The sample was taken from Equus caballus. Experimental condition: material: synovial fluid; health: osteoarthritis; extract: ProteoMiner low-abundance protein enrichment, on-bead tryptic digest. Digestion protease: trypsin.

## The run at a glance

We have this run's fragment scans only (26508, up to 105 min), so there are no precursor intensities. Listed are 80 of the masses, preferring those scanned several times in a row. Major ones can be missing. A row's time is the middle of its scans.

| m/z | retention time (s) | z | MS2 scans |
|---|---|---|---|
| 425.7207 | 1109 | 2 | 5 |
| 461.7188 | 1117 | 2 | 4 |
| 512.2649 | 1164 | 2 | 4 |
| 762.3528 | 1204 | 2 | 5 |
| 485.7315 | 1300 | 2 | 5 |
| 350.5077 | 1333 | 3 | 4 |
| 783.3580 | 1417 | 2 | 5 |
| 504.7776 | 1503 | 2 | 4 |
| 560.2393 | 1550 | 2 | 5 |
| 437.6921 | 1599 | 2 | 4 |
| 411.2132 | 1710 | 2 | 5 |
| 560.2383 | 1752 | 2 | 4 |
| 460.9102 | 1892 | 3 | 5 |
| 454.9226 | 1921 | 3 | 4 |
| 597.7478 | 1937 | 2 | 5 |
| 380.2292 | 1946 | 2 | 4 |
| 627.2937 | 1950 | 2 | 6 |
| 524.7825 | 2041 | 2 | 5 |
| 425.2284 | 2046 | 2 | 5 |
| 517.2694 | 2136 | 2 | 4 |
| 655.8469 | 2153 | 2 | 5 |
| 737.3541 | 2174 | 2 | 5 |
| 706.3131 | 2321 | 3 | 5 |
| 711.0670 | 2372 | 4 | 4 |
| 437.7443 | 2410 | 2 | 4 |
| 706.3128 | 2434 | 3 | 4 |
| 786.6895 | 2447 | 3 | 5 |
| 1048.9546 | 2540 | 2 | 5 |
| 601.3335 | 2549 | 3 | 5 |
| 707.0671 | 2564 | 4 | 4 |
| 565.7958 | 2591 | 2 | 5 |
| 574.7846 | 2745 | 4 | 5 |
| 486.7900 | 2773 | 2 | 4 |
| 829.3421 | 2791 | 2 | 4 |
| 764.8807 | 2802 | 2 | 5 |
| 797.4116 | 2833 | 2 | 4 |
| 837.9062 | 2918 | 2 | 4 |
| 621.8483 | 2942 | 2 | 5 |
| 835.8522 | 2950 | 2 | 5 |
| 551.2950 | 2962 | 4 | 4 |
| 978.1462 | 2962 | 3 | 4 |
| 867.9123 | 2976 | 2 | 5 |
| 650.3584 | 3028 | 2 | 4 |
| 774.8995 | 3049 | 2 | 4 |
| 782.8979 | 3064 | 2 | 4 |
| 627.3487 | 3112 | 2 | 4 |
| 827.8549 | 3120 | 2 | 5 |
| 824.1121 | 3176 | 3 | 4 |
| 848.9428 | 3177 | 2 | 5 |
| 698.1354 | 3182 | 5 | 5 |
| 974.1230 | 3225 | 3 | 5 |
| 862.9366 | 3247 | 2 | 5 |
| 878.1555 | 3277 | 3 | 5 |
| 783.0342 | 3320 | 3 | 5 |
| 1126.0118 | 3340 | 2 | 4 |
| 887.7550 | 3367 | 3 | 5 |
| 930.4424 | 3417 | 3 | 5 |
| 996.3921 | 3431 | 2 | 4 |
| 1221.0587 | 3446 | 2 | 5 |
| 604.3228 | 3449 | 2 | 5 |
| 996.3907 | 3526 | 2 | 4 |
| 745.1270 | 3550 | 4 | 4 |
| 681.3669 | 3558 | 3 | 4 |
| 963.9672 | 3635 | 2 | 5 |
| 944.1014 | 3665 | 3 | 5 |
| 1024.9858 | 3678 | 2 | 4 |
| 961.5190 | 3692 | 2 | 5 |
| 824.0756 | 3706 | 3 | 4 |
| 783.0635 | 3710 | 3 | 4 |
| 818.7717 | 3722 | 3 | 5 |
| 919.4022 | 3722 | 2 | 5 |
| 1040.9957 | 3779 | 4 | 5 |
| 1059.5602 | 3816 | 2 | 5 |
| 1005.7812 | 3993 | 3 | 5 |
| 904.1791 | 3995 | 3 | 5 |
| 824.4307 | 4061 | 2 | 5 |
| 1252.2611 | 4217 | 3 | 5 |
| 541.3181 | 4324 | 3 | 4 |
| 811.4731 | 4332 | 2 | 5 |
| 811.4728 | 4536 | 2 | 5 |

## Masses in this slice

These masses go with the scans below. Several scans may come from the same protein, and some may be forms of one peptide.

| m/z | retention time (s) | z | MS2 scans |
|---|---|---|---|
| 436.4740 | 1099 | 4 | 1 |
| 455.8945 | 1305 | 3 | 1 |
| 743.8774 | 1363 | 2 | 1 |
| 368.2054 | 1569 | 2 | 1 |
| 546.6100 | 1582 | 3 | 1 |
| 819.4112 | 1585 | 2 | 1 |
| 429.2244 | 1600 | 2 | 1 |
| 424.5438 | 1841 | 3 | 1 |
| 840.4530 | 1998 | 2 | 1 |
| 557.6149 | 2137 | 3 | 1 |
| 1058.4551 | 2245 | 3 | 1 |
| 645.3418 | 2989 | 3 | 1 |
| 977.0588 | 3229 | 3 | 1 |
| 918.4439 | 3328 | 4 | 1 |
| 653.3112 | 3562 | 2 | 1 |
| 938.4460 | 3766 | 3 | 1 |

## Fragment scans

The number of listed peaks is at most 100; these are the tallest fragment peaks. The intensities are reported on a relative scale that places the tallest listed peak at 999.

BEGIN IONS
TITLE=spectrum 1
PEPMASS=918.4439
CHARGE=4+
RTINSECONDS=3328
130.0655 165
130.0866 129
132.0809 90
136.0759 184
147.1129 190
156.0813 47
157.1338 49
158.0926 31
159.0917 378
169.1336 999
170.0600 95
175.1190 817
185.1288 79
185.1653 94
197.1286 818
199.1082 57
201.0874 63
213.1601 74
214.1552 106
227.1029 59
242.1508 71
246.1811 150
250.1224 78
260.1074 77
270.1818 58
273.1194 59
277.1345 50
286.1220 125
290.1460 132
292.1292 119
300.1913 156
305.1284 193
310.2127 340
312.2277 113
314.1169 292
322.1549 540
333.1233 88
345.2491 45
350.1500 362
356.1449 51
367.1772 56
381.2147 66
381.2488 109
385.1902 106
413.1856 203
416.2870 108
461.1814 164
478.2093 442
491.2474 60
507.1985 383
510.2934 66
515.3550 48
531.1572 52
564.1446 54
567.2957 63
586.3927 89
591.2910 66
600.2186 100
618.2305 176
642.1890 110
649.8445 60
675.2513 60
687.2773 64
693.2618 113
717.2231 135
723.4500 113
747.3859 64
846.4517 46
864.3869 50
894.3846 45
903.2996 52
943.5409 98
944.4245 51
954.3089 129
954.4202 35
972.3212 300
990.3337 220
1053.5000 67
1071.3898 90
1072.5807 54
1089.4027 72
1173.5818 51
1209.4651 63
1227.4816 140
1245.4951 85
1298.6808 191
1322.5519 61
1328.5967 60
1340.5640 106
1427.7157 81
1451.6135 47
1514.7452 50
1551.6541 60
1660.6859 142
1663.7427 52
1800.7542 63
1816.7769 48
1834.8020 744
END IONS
Peptide call: C[+39.9949]GLVPVLAENYETRPGSAC[+57.0215]VDTPEEGYHAVAVVK (prob. 40%)
Peak annotations: 130.0866 = y1-NH3, 136.0759 = imm. Y, 147.1129 = y1, 246.1811 = y2, 286.1220 = a3, 314.1169 = b3, 345.2491 = y3, 385.1902 = a4, 413.1856 = b4, 416.2870 = y4, 515.3550 = y5, 586.3927 = y6, 591.2910 = b6-H2O, 649.8445 = y12^2, 723.4500 = y7, 943.5409 = y9, 1072.5807 = y10, 1298.6808 = y12, 1514.7452 = y14, 1663.7427 = b31^2

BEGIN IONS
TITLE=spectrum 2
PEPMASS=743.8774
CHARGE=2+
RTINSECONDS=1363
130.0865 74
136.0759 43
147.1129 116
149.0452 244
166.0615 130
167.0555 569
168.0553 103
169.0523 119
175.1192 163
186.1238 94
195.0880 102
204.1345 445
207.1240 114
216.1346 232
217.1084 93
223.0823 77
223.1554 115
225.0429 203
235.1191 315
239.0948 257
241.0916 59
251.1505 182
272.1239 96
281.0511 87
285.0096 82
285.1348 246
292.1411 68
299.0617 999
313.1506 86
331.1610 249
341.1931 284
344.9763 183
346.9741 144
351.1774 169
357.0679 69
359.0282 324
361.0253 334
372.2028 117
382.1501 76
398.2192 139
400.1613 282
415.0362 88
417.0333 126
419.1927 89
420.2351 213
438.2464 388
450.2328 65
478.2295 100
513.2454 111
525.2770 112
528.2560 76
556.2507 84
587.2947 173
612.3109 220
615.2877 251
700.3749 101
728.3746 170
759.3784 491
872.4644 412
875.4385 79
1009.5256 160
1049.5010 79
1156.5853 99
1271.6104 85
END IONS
Peptide call: SKDFHLFSSPHGK (prob. 99%)
Peak annotations: 130.0865 = y1-NH3, 147.1129 = y1, 186.1238 = y2-H2O, 204.1345 = y2, 216.1346 = b2, 272.1239 = int. SSP, 292.1411 = int. PHG, 313.1506 = b3-H2O, 331.1610 = b3, 341.1931 = y3, 398.2192 = int. FHL, 400.1613 = int. DFH, 419.1927 = int. FSSP, 420.2351 = y4-H2O, 438.2464 = y4, 450.2328 = a4, 478.2295 = b4, 513.2454 = int. DFHL, 525.2770 = y5, 528.2560 = int. KDFH, 587.2947 = a5, 612.3109 = y6, 615.2877 = b5, 700.3749 = a6, 728.3746 = b6, 759.3784 = y7, 872.4644 = y8, 875.4385 = b7, 1009.5256 = y9, 1049.5010 = b9, 1156.5853 = y10, 1271.6104 = y11

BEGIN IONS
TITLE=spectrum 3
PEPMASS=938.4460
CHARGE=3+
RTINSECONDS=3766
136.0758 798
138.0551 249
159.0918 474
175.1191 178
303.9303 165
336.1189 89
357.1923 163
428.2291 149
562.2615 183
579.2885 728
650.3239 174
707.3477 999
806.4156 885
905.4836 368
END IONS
Peptide call: LGWAMTSADLNQDGYGDLVVGAPGYSR (prob. 90%)
Peak annotations: 136.0758 = imm. Y, 159.0918 = imm. W, 175.1191 = y1, 336.1189 = int. DGY, 357.1923 = b3, 428.2291 = b4, 562.2615 = y5-NH3, 579.2885 = y5, 650.3239 = y6, 707.3477 = y7, 806.4156 = y8, 905.4836 = y9

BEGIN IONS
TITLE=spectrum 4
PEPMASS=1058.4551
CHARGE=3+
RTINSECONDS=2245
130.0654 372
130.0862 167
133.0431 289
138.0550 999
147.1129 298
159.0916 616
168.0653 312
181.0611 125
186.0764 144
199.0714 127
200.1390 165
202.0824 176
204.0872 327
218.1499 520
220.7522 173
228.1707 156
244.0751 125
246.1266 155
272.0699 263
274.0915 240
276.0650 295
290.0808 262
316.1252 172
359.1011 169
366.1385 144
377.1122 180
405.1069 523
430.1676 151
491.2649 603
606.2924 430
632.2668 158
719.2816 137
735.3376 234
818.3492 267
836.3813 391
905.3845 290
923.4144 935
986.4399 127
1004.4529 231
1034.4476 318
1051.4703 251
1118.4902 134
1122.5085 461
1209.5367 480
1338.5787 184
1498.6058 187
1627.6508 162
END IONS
Peptide call: VKC[+57.0215]DEWSVNSGGNIEC[+57.0215]ESAQSTEDC[+57.0215]IAK (prob. 99%)
Peak annotations: 130.0862 = y1-NH3, 133.0431 = imm. C(cam), 147.1129 = y1, 159.0916 = imm. W, 200.1390 = y2-H2O, 202.0824 = int. NS, 218.1499 = y2, 228.1707 = b2, 272.0699 = int. EC[+57.0215]-H2O, 276.0650 = int. C[+57.0215]D, 290.0808 = int. EC[+57.0215], 316.1252 = int. NSGG, 359.1011 = int. C[+57.0215]ES-H2O, 377.1122 = int. C[+57.0215]ES, 405.1069 = int. C[+57.0215]DE, 491.2649 = y4, 606.2924 = y5, 632.2668 = b5, 735.3376 = y6, 818.3492 = b6, 836.3813 = y7, 905.3845 = b7, 923.4144 = y8, 986.4399 = b8-H2O, 1004.4529 = b8, 1034.4476 = y9-NH3, 1051.4703 = y9, 1118.4902 = b9, 1122.5085 = y10, 1209.5367 = y11, 1338.5787 = y12, 1498.6058 = y13, 1627.6508 = y14

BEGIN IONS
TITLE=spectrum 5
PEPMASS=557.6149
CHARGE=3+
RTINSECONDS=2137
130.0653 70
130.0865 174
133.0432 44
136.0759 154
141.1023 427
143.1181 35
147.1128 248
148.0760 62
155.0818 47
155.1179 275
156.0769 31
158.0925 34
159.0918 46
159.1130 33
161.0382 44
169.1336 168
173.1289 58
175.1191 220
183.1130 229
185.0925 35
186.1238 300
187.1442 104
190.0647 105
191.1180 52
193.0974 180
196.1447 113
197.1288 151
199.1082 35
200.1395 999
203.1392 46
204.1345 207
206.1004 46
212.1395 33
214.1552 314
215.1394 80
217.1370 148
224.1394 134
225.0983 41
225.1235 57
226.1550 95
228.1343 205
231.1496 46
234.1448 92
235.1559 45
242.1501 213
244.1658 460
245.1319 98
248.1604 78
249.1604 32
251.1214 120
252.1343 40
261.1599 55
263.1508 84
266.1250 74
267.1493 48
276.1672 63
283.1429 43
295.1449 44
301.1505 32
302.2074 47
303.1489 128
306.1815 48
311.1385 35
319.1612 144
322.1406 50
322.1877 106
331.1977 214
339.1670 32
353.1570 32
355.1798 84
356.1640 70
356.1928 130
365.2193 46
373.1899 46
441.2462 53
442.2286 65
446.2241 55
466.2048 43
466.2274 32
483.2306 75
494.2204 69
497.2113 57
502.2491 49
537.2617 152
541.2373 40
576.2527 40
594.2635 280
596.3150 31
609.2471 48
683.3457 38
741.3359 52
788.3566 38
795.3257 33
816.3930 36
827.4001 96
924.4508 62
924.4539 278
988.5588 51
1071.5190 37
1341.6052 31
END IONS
Peptide call: NIQIMFPGSSHQPSK (prob. 99%)
Peak annotations: 130.0865 = y1-NH3, 147.1128 = y1, 200.1395 = a2, 228.1343 = b2, 234.1448 = y2, 331.1977 = y3, 339.1670 = b3-NH3, 353.1570 = int. SHQ, 356.1928 = b3, 373.1899 = int. QIM, 441.2462 = y4-H2O, 442.2286 = y4-NH3, 466.2048 = int. PGSSH, 594.2635 = int. PGSSHQ, 596.3150 = y5, 683.3457 = y6, 827.4001 = y8, 924.4539 = y9, 1071.5190 = y10

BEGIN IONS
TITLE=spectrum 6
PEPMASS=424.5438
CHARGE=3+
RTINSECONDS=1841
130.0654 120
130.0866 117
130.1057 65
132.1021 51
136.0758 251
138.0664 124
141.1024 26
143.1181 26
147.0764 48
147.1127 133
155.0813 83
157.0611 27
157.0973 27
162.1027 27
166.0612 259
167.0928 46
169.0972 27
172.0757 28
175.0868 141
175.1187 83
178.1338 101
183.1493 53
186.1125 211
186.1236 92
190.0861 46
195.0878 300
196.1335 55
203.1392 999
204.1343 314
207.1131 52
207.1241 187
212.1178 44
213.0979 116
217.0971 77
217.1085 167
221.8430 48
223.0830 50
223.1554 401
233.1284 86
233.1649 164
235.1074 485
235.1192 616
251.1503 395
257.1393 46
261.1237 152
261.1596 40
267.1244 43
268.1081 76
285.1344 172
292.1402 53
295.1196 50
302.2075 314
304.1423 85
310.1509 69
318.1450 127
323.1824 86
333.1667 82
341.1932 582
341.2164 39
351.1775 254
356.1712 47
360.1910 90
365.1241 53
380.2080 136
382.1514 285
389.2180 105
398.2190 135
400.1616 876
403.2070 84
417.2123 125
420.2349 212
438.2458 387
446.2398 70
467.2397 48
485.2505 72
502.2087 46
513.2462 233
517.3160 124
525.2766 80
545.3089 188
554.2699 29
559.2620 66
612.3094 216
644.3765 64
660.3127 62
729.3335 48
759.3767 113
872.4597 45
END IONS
Against scan 2, the neutral mass is about 215.13 Da lighter. The peaks in common include scan 2's y1, y2, y3, y4, y5, y6, y7 and y8. Moved by the same mass: scan 2's b5 to 400.1616 (b3 here), b6 to 513.2462 (b4 here), b7 to 660.3127 (b5 here).
Peptide call: DFHLFSSPHGK (prob. 99%)
Peak annotations: 130.0866 = y1-NH3, 147.1127 = y1, 186.1236 = y2-H2O, 204.1343 = y2, 235.1074 = a2, 292.1402 = int. PHG, 323.1824 = y3-H2O, 341.1932 = y3, 382.1514 = b3-H2O, 398.2190 = int. FHL, 400.1616 = b3, 420.2349 = y4-H2O, 438.2458 = y4, 485.2505 = a4, 513.2462 = b4, 525.2766 = y5, 612.3094 = y6, 660.3127 = b5, 729.3335 = b6-H2O, 759.3767 = y7, 872.4597 = y8

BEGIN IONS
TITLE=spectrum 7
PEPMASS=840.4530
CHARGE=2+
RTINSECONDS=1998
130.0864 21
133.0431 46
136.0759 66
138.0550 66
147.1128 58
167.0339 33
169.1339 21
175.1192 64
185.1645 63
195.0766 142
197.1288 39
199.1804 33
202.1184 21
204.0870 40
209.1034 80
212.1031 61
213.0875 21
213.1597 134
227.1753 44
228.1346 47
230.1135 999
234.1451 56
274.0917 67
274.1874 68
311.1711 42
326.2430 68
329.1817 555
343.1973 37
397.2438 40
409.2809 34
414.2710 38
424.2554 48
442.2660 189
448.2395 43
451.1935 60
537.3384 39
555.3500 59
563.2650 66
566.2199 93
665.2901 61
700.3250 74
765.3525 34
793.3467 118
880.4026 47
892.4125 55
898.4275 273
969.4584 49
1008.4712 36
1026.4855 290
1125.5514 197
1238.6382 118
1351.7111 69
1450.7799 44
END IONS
Peptide call: TQVLLVGAPTHDDVSK (prob. 99%)
Peak annotations: 130.0864 = y1-NH3, 147.1128 = y1, 185.1645 = int. VL-CO, 199.1804 = int. LL-CO, 202.1184 = a2, 212.1031 = b2-H2O, 213.0875 = b2-NH3, 213.1597 = int. VL, 227.1753 = int. LL, 228.1346 = int. QV, 230.1135 = b2, 234.1451 = y2, 311.1711 = b3-H2O, 326.2430 = int. VLL, 329.1817 = b3, 414.2710 = a4, 424.2554 = b4-H2O, 442.2660 = b4, 448.2395 = y4, 451.1935 = int. PTHD, 537.3384 = b5-H2O, 555.3500 = b5, 563.2650 = y5, 566.2199 = int. PTHDD, 665.2901 = int. PTHDDV, 700.3250 = y6, 898.4275 = y8, 969.4584 = y9, 1008.4712 = y10-H2O, 1026.4855 = y10, 1125.5514 = y11, 1238.6382 = y12, 1351.7111 = y13, 1450.7799 = y14

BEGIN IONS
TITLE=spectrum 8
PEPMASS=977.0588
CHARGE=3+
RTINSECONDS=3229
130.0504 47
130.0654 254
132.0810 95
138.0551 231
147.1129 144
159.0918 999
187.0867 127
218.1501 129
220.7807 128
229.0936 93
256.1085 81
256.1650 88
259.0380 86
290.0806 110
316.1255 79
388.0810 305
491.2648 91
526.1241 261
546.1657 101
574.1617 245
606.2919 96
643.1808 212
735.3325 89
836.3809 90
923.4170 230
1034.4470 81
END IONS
Peptide call: C[+39.9949]DEWSVNSGGNIEC[+57.0215]ESAQSTEDC[+57.0215]IAK (prob. 40%)
Peak annotations: 147.1129 = y1, 159.0918 = imm. W, 218.1501 = y2, 229.0936 = int. GGN, 259.0380 = b2, 290.0806 = int. EC[+57.0215], 316.1255 = int. NSGG, 388.0810 = b3, 491.2648 = y4, 546.1657 = a4, 574.1617 = b4, 606.2919 = y5, 643.1808 = b5-H2O, 735.3325 = y6, 836.3809 = y7, 923.4170 = y8, 1034.4470 = y9-NH3

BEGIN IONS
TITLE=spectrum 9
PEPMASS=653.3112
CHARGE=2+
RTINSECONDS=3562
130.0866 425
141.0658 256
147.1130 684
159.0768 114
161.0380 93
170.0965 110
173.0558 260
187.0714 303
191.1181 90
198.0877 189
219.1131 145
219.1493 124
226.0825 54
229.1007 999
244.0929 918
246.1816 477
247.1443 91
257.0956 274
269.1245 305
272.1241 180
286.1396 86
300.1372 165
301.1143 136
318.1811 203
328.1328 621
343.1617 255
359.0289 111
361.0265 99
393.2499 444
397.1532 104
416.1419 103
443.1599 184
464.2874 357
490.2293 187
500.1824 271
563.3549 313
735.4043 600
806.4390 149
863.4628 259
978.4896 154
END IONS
Peptide call: C[+39.9949]LADGAGDVAFVK (prob. 75%)
Peak annotations: 130.0866 = y1-NH3, 147.1130 = y1, 159.0768 = int. AD-CO, 173.0558 = int. DG, 187.0714 = int. AD, 191.1181 = int. AF-CO, 219.1131 = int. AF, 219.1493 = int. FV-CO, 229.1007 = a2, 244.0929 = int. ADG, 246.1816 = y2, 247.1443 = int. FV, 257.0956 = b2, 272.1241 = int. GDV, 286.1396 = int. DVA, 300.1372 = a3, 301.1143 = int. DGAG, 318.1811 = int. VAF, 328.1328 = b3, 343.1617 = int. AGDV, 393.2499 = y3, 443.1599 = b4, 464.2874 = y4, 500.1824 = b5, 563.3549 = y5, 735.4043 = y7, 806.4390 = y8, 863.4628 = y9, 978.4896 = y10

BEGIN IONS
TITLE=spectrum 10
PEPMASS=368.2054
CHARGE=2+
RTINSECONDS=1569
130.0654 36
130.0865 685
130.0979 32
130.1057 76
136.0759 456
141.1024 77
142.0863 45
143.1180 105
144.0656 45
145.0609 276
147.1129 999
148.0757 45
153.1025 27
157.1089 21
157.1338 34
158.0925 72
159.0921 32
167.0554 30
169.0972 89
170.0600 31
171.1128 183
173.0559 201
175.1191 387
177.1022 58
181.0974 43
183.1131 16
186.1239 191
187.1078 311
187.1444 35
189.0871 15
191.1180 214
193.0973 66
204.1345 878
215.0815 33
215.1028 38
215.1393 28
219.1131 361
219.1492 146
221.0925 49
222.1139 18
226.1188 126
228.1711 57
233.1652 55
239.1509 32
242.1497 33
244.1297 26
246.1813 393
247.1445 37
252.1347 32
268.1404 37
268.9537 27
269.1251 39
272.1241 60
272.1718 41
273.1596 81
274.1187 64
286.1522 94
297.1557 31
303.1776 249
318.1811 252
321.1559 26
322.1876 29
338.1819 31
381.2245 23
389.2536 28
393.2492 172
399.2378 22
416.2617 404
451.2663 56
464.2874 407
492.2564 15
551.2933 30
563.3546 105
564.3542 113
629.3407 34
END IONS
Peptide call: GDVAFVK (prob. 98%)
Peak annotations: 130.0865 = y1-NH3, 145.0609 = a2, 147.1129 = y1, 173.0559 = b2, 228.1711 = y2-H2O, 244.1297 = a3, 246.1813 = y2, 272.1241 = b3, 318.1811 = int. VAF, 393.2492 = y3, 464.2874 = y4, 563.3546 = y5

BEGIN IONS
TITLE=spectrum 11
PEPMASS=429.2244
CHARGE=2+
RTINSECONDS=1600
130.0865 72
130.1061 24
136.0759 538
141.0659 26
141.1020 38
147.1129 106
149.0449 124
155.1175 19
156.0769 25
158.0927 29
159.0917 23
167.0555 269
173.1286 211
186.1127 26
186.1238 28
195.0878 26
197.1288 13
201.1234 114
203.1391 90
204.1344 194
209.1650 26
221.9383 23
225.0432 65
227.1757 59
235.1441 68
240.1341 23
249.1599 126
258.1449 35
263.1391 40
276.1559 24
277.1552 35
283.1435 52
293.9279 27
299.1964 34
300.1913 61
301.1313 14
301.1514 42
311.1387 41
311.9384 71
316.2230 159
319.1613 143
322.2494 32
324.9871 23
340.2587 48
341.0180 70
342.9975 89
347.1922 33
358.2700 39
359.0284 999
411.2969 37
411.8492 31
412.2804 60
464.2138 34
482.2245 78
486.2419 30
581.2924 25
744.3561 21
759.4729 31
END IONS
Peptide call: IYVYN[+0.9840]GK (prob. 99%)
Peak annotations: 130.0865 = y1-NH3, 136.0759 = imm. Y, 147.1129 = y1, 186.1238 = y2-H2O, 204.1344 = y2, 249.1599 = a2, 277.1552 = b2, 301.1514 = y3-H2O, 319.1613 = y3, 464.2138 = y4-H2O, 482.2245 = y4, 581.2924 = y5, 744.3561 = y6

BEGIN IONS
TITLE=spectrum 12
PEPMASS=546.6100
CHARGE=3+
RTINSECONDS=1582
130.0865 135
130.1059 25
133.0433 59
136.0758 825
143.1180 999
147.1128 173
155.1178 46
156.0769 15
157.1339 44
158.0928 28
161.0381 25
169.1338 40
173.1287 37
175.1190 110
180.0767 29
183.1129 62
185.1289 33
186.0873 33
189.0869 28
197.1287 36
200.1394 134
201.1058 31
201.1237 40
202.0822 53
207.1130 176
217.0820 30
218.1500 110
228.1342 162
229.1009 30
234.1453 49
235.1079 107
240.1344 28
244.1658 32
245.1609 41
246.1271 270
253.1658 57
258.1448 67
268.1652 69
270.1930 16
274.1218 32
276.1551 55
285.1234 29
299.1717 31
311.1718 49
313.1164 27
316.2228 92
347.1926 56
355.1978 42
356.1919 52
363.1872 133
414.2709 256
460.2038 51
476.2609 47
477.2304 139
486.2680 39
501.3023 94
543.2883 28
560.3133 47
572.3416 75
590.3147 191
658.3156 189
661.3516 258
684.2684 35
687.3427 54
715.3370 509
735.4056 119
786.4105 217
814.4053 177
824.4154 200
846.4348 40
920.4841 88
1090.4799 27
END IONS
Peptide call: LRSEGDGVYALNSEK (prob. 99%)
Peak annotations: 130.0865 = y1-NH3, 136.0758 = imm. Y, 147.1128 = y1, 157.1339 = int. AL-CO, 185.1289 = int. AL, 189.0869 = int. SE-CO, 200.1394 = int. LN-CO, 202.0822 = int. NS, 207.1130 = int. YA-CO, 217.0820 = int. SE, 228.1342 = int. LN, 235.1079 = int. YA, 253.1658 = b2-NH3, 258.1448 = y2-H2O, 270.1930 = b2, 276.1551 = y2, 299.1717 = int. ALN, 363.1872 = y3, 460.2038 = y4-NH3, 477.2304 = y4, 486.2680 = b4, 543.2883 = b5, 590.3147 = y5, 658.3156 = b6, 661.3516 = y6, 687.3427 = a7, 715.3370 = b7, 786.4105 = a8, 814.4053 = b8, 824.4154 = y7

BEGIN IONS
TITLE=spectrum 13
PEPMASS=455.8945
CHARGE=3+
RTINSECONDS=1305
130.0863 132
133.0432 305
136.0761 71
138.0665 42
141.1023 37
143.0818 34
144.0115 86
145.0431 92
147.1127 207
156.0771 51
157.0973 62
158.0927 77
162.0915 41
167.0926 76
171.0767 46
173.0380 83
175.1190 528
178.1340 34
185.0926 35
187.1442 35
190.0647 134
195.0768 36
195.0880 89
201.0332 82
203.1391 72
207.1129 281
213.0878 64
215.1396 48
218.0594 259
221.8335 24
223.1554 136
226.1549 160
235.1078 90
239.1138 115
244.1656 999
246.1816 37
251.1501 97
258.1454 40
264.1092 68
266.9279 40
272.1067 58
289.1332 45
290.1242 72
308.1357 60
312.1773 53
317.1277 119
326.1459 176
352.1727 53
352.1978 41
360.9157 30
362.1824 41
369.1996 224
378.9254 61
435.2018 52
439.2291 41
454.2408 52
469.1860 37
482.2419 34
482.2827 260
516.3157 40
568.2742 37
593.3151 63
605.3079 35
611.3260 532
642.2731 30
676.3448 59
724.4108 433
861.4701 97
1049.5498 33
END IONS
Peptide call: C[+57.0215]GVSTHIEIGHR (prob. 99%)
Peak annotations: 133.0432 = a1, 157.0973 = int. GV, 158.0927 = y1-NH3, 167.0926 = int. GH-CO, 175.1190 = y1, 190.0647 = a2, 195.0880 = int. GH, 218.0594 = b2, 223.1554 = int. HI-CO, 239.1138 = int. TH, 251.1501 = int. HI, 289.1332 = a3, 308.1357 = int. STH-H2O, 312.1773 = y2, 317.1277 = b3, 326.1459 = int. STH, 352.1727 = y3-NH3, 352.1978 = int. THI, 369.1996 = y3, 439.2291 = int. STHI, 482.2827 = y4, 593.3151 = y5-H2O, 611.3260 = y5, 642.2731 = b6, 724.4108 = y6, 861.4701 = y7, 1049.5498 = y9

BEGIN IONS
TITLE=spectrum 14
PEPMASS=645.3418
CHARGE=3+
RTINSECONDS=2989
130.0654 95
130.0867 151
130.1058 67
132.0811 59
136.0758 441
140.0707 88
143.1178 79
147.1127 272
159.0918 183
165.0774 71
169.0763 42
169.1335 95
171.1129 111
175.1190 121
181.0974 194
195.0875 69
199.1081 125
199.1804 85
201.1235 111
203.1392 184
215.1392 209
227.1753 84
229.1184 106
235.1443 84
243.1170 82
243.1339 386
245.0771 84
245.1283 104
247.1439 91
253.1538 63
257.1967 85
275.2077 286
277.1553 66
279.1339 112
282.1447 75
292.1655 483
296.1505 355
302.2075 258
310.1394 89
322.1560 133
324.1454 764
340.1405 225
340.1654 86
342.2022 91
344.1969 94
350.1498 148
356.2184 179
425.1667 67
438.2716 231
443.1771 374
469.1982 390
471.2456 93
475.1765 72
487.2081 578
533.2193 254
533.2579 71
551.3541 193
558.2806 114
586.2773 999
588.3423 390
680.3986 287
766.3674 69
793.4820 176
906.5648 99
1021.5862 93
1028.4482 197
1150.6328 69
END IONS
Peptide call: HWYVPTEDLLEIYKK (prob. 99%)
Peak annotations: 130.0867 = y1-NH3, 136.0758 = imm. Y, 147.1127 = y1, 159.0918 = imm. W, 171.1129 = int. PT-CO, 181.0974 = int. PT-H2O, 199.1081 = int. PT, 199.1804 = int. LL-CO, 201.1235 = int. DL-CO, 215.1392 = int. LE-CO, 227.1753 = int. LL, 229.1184 = int. DL, 243.1339 = int. LE, 245.0771 = int. ED, 257.1967 = y2-H2O, 275.2077 = y2, 277.1553 = int. IY, 292.1655 = int. YK, 296.1505 = a2, 322.1560 = int. WY-CO, 324.1454 = b2, 342.2022 = int. DLL, 350.1498 = int. WY, 356.2184 = int. LLE, 438.2716 = y3, 443.1771 = int. PTED, 469.1982 = b3-H2O, 471.2456 = int. EDLL, 487.2081 = b3, 551.3541 = y4, 558.2806 = a4, 586.2773 = b4, 680.3986 = y5, 766.3674 = b6-H2O, 793.4820 = y6, 906.5648 = y7, 1021.5862 = y8, 1028.4482 = b8, 1150.6328 = y9

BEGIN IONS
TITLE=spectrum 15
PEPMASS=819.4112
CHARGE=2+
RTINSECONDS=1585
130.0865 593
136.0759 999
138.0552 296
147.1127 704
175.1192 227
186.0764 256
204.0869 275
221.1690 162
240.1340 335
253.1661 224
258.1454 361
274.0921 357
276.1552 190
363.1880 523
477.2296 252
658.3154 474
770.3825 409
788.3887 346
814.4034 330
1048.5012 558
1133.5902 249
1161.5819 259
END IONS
The same neutral mass as scan 12, at another charge and at about the same time. Recurring here: scan 12's b6, b8, y1, y2, y3 and y4.
Peptide call: LRSEGDGVYALNSEK (prob. 99%)
Peak annotations: 130.0865 = y1-NH3, 136.0759 = imm. Y, 147.1127 = y1, 253.1661 = b2-NH3, 258.1454 = y2-H2O, 276.1552 = y2, 363.1880 = y3, 477.2296 = y4, 658.3154 = b6, 814.4034 = b8, 1048.5012 = b10, 1133.5902 = a11, 1161.5819 = b11

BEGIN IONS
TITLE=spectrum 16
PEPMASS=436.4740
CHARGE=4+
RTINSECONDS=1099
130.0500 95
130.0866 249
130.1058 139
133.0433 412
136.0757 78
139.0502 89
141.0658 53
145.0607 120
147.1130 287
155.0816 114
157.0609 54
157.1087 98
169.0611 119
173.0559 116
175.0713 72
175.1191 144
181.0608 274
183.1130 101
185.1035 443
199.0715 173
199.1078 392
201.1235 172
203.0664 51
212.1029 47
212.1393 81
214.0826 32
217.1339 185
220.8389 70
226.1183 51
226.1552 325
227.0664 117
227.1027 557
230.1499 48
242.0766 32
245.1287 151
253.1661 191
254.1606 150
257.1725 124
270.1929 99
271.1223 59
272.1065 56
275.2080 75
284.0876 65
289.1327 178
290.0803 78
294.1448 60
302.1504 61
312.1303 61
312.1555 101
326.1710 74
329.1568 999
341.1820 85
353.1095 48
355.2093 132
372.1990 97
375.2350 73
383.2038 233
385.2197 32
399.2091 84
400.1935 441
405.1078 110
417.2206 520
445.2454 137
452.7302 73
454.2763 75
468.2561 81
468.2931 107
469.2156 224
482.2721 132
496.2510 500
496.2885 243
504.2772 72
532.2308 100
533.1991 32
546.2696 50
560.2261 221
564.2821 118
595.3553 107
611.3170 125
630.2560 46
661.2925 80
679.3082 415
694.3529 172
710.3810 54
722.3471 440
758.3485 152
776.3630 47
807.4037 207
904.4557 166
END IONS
Peptide call: EDIRPEVPKDEC[+57.0215]KK (prob. 99%)
Peak annotations: 130.0866 = y1-NH3, 133.0433 = imm. C(cam), 147.1130 = y1, 227.0664 = b2-H2O, 275.2080 = y2, 326.1710 = int. PEV, 341.1820 = int. PKD, 383.2038 = int. RPE, 385.2197 = int. DIR, 405.1078 = int. DEC[+57.0215], 452.7302 = y7^2, 482.2721 = int. DIRP, 496.2510 = b4-H2O, 496.2885 = int. IRPE, 533.1991 = int. KDEC[+57.0215], 546.2696 = y4-H2O, 564.2821 = y4, 611.3170 = b5, 630.2560 = int. PKDEC[+57.0215], 661.2925 = y5-H2O, 679.3082 = y5, 722.3471 = b6-H2O, 758.3485 = int. PKDEC[+57.0215]K, 807.4037 = y6, 904.4557 = y7

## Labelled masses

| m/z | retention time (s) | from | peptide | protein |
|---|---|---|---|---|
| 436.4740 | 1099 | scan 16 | EDIRPEVPKDEC[+57.0215]KK | TF |
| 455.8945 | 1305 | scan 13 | C[+57.0215]GVSTHIEIGHR | GPLD1 |
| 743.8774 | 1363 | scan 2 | SKDFHLFSSPHGK | TF |
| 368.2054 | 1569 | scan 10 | GDVAFVK | TF (or a close relative) |
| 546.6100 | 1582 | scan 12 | LRSEGDGVYALNSEK | Haptoglobin (F6XWM5) |
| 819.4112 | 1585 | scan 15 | LRSEGDGVYALNSEK | Haptoglobin (F6XWM5) |
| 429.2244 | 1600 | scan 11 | IYVYN[+0.9840]GK | GPLD1 |
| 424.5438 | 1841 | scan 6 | DFHLFSSPHGK | TF |
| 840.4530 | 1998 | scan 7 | TQVLLVGAPTHDDVSK | GPLD1 |
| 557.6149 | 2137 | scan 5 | NIQIMFPGSSHQPSK | GPLD1 |
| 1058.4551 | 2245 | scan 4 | VKC[+57.0215]DEWSVNSGGNIEC[+57.0215]ESAQSTEDC[+57.0215]IAK | TF |
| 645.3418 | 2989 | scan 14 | HWYVPTEDLLEIYKK | GPLD1 |
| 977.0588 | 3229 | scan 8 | C[+39.9949]DEWSVNSGGNIEC[+57.0215]ESAQSTEDC[+57.0215]IAK (only a guess) | TF, if the peptide is right |
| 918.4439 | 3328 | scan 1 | C[+39.9949]GLVPVLAENYETRPGSAC[+57.0215]VDTPEEGYHAVAVVK (only a guess) | a variant or close relative of TF, if the peptide is right |
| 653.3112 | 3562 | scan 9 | C[+39.9949]LADGAGDVAFVK (uncertain) | TF, if the peptide is right |
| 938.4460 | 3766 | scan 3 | LGWAMTSADLNQDGYGDLVVGAPGYSR | GPLD1 |

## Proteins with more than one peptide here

- Scans 2, 4, 6, 10 and 16: 5 peptides of Serotransferrin (TF, P27425). These scans cover residues 221-227, 300-312, 349-362 and 374-401 of its 706 residues. 1 of the peptides could also come from a close relative. Scans 1, 8 and 9 may belong here too.
- Scans 3, 5, 7, 11, 13 and 14: 6 peptides of Phosphatidylinositol-glycan-specific phospholipase D (GPLD1, A0A9L0RLW0). These scans cover residues 31-42, 188-202, 357-371, 389-415, 671-686 and 766-772 of its 848 residues.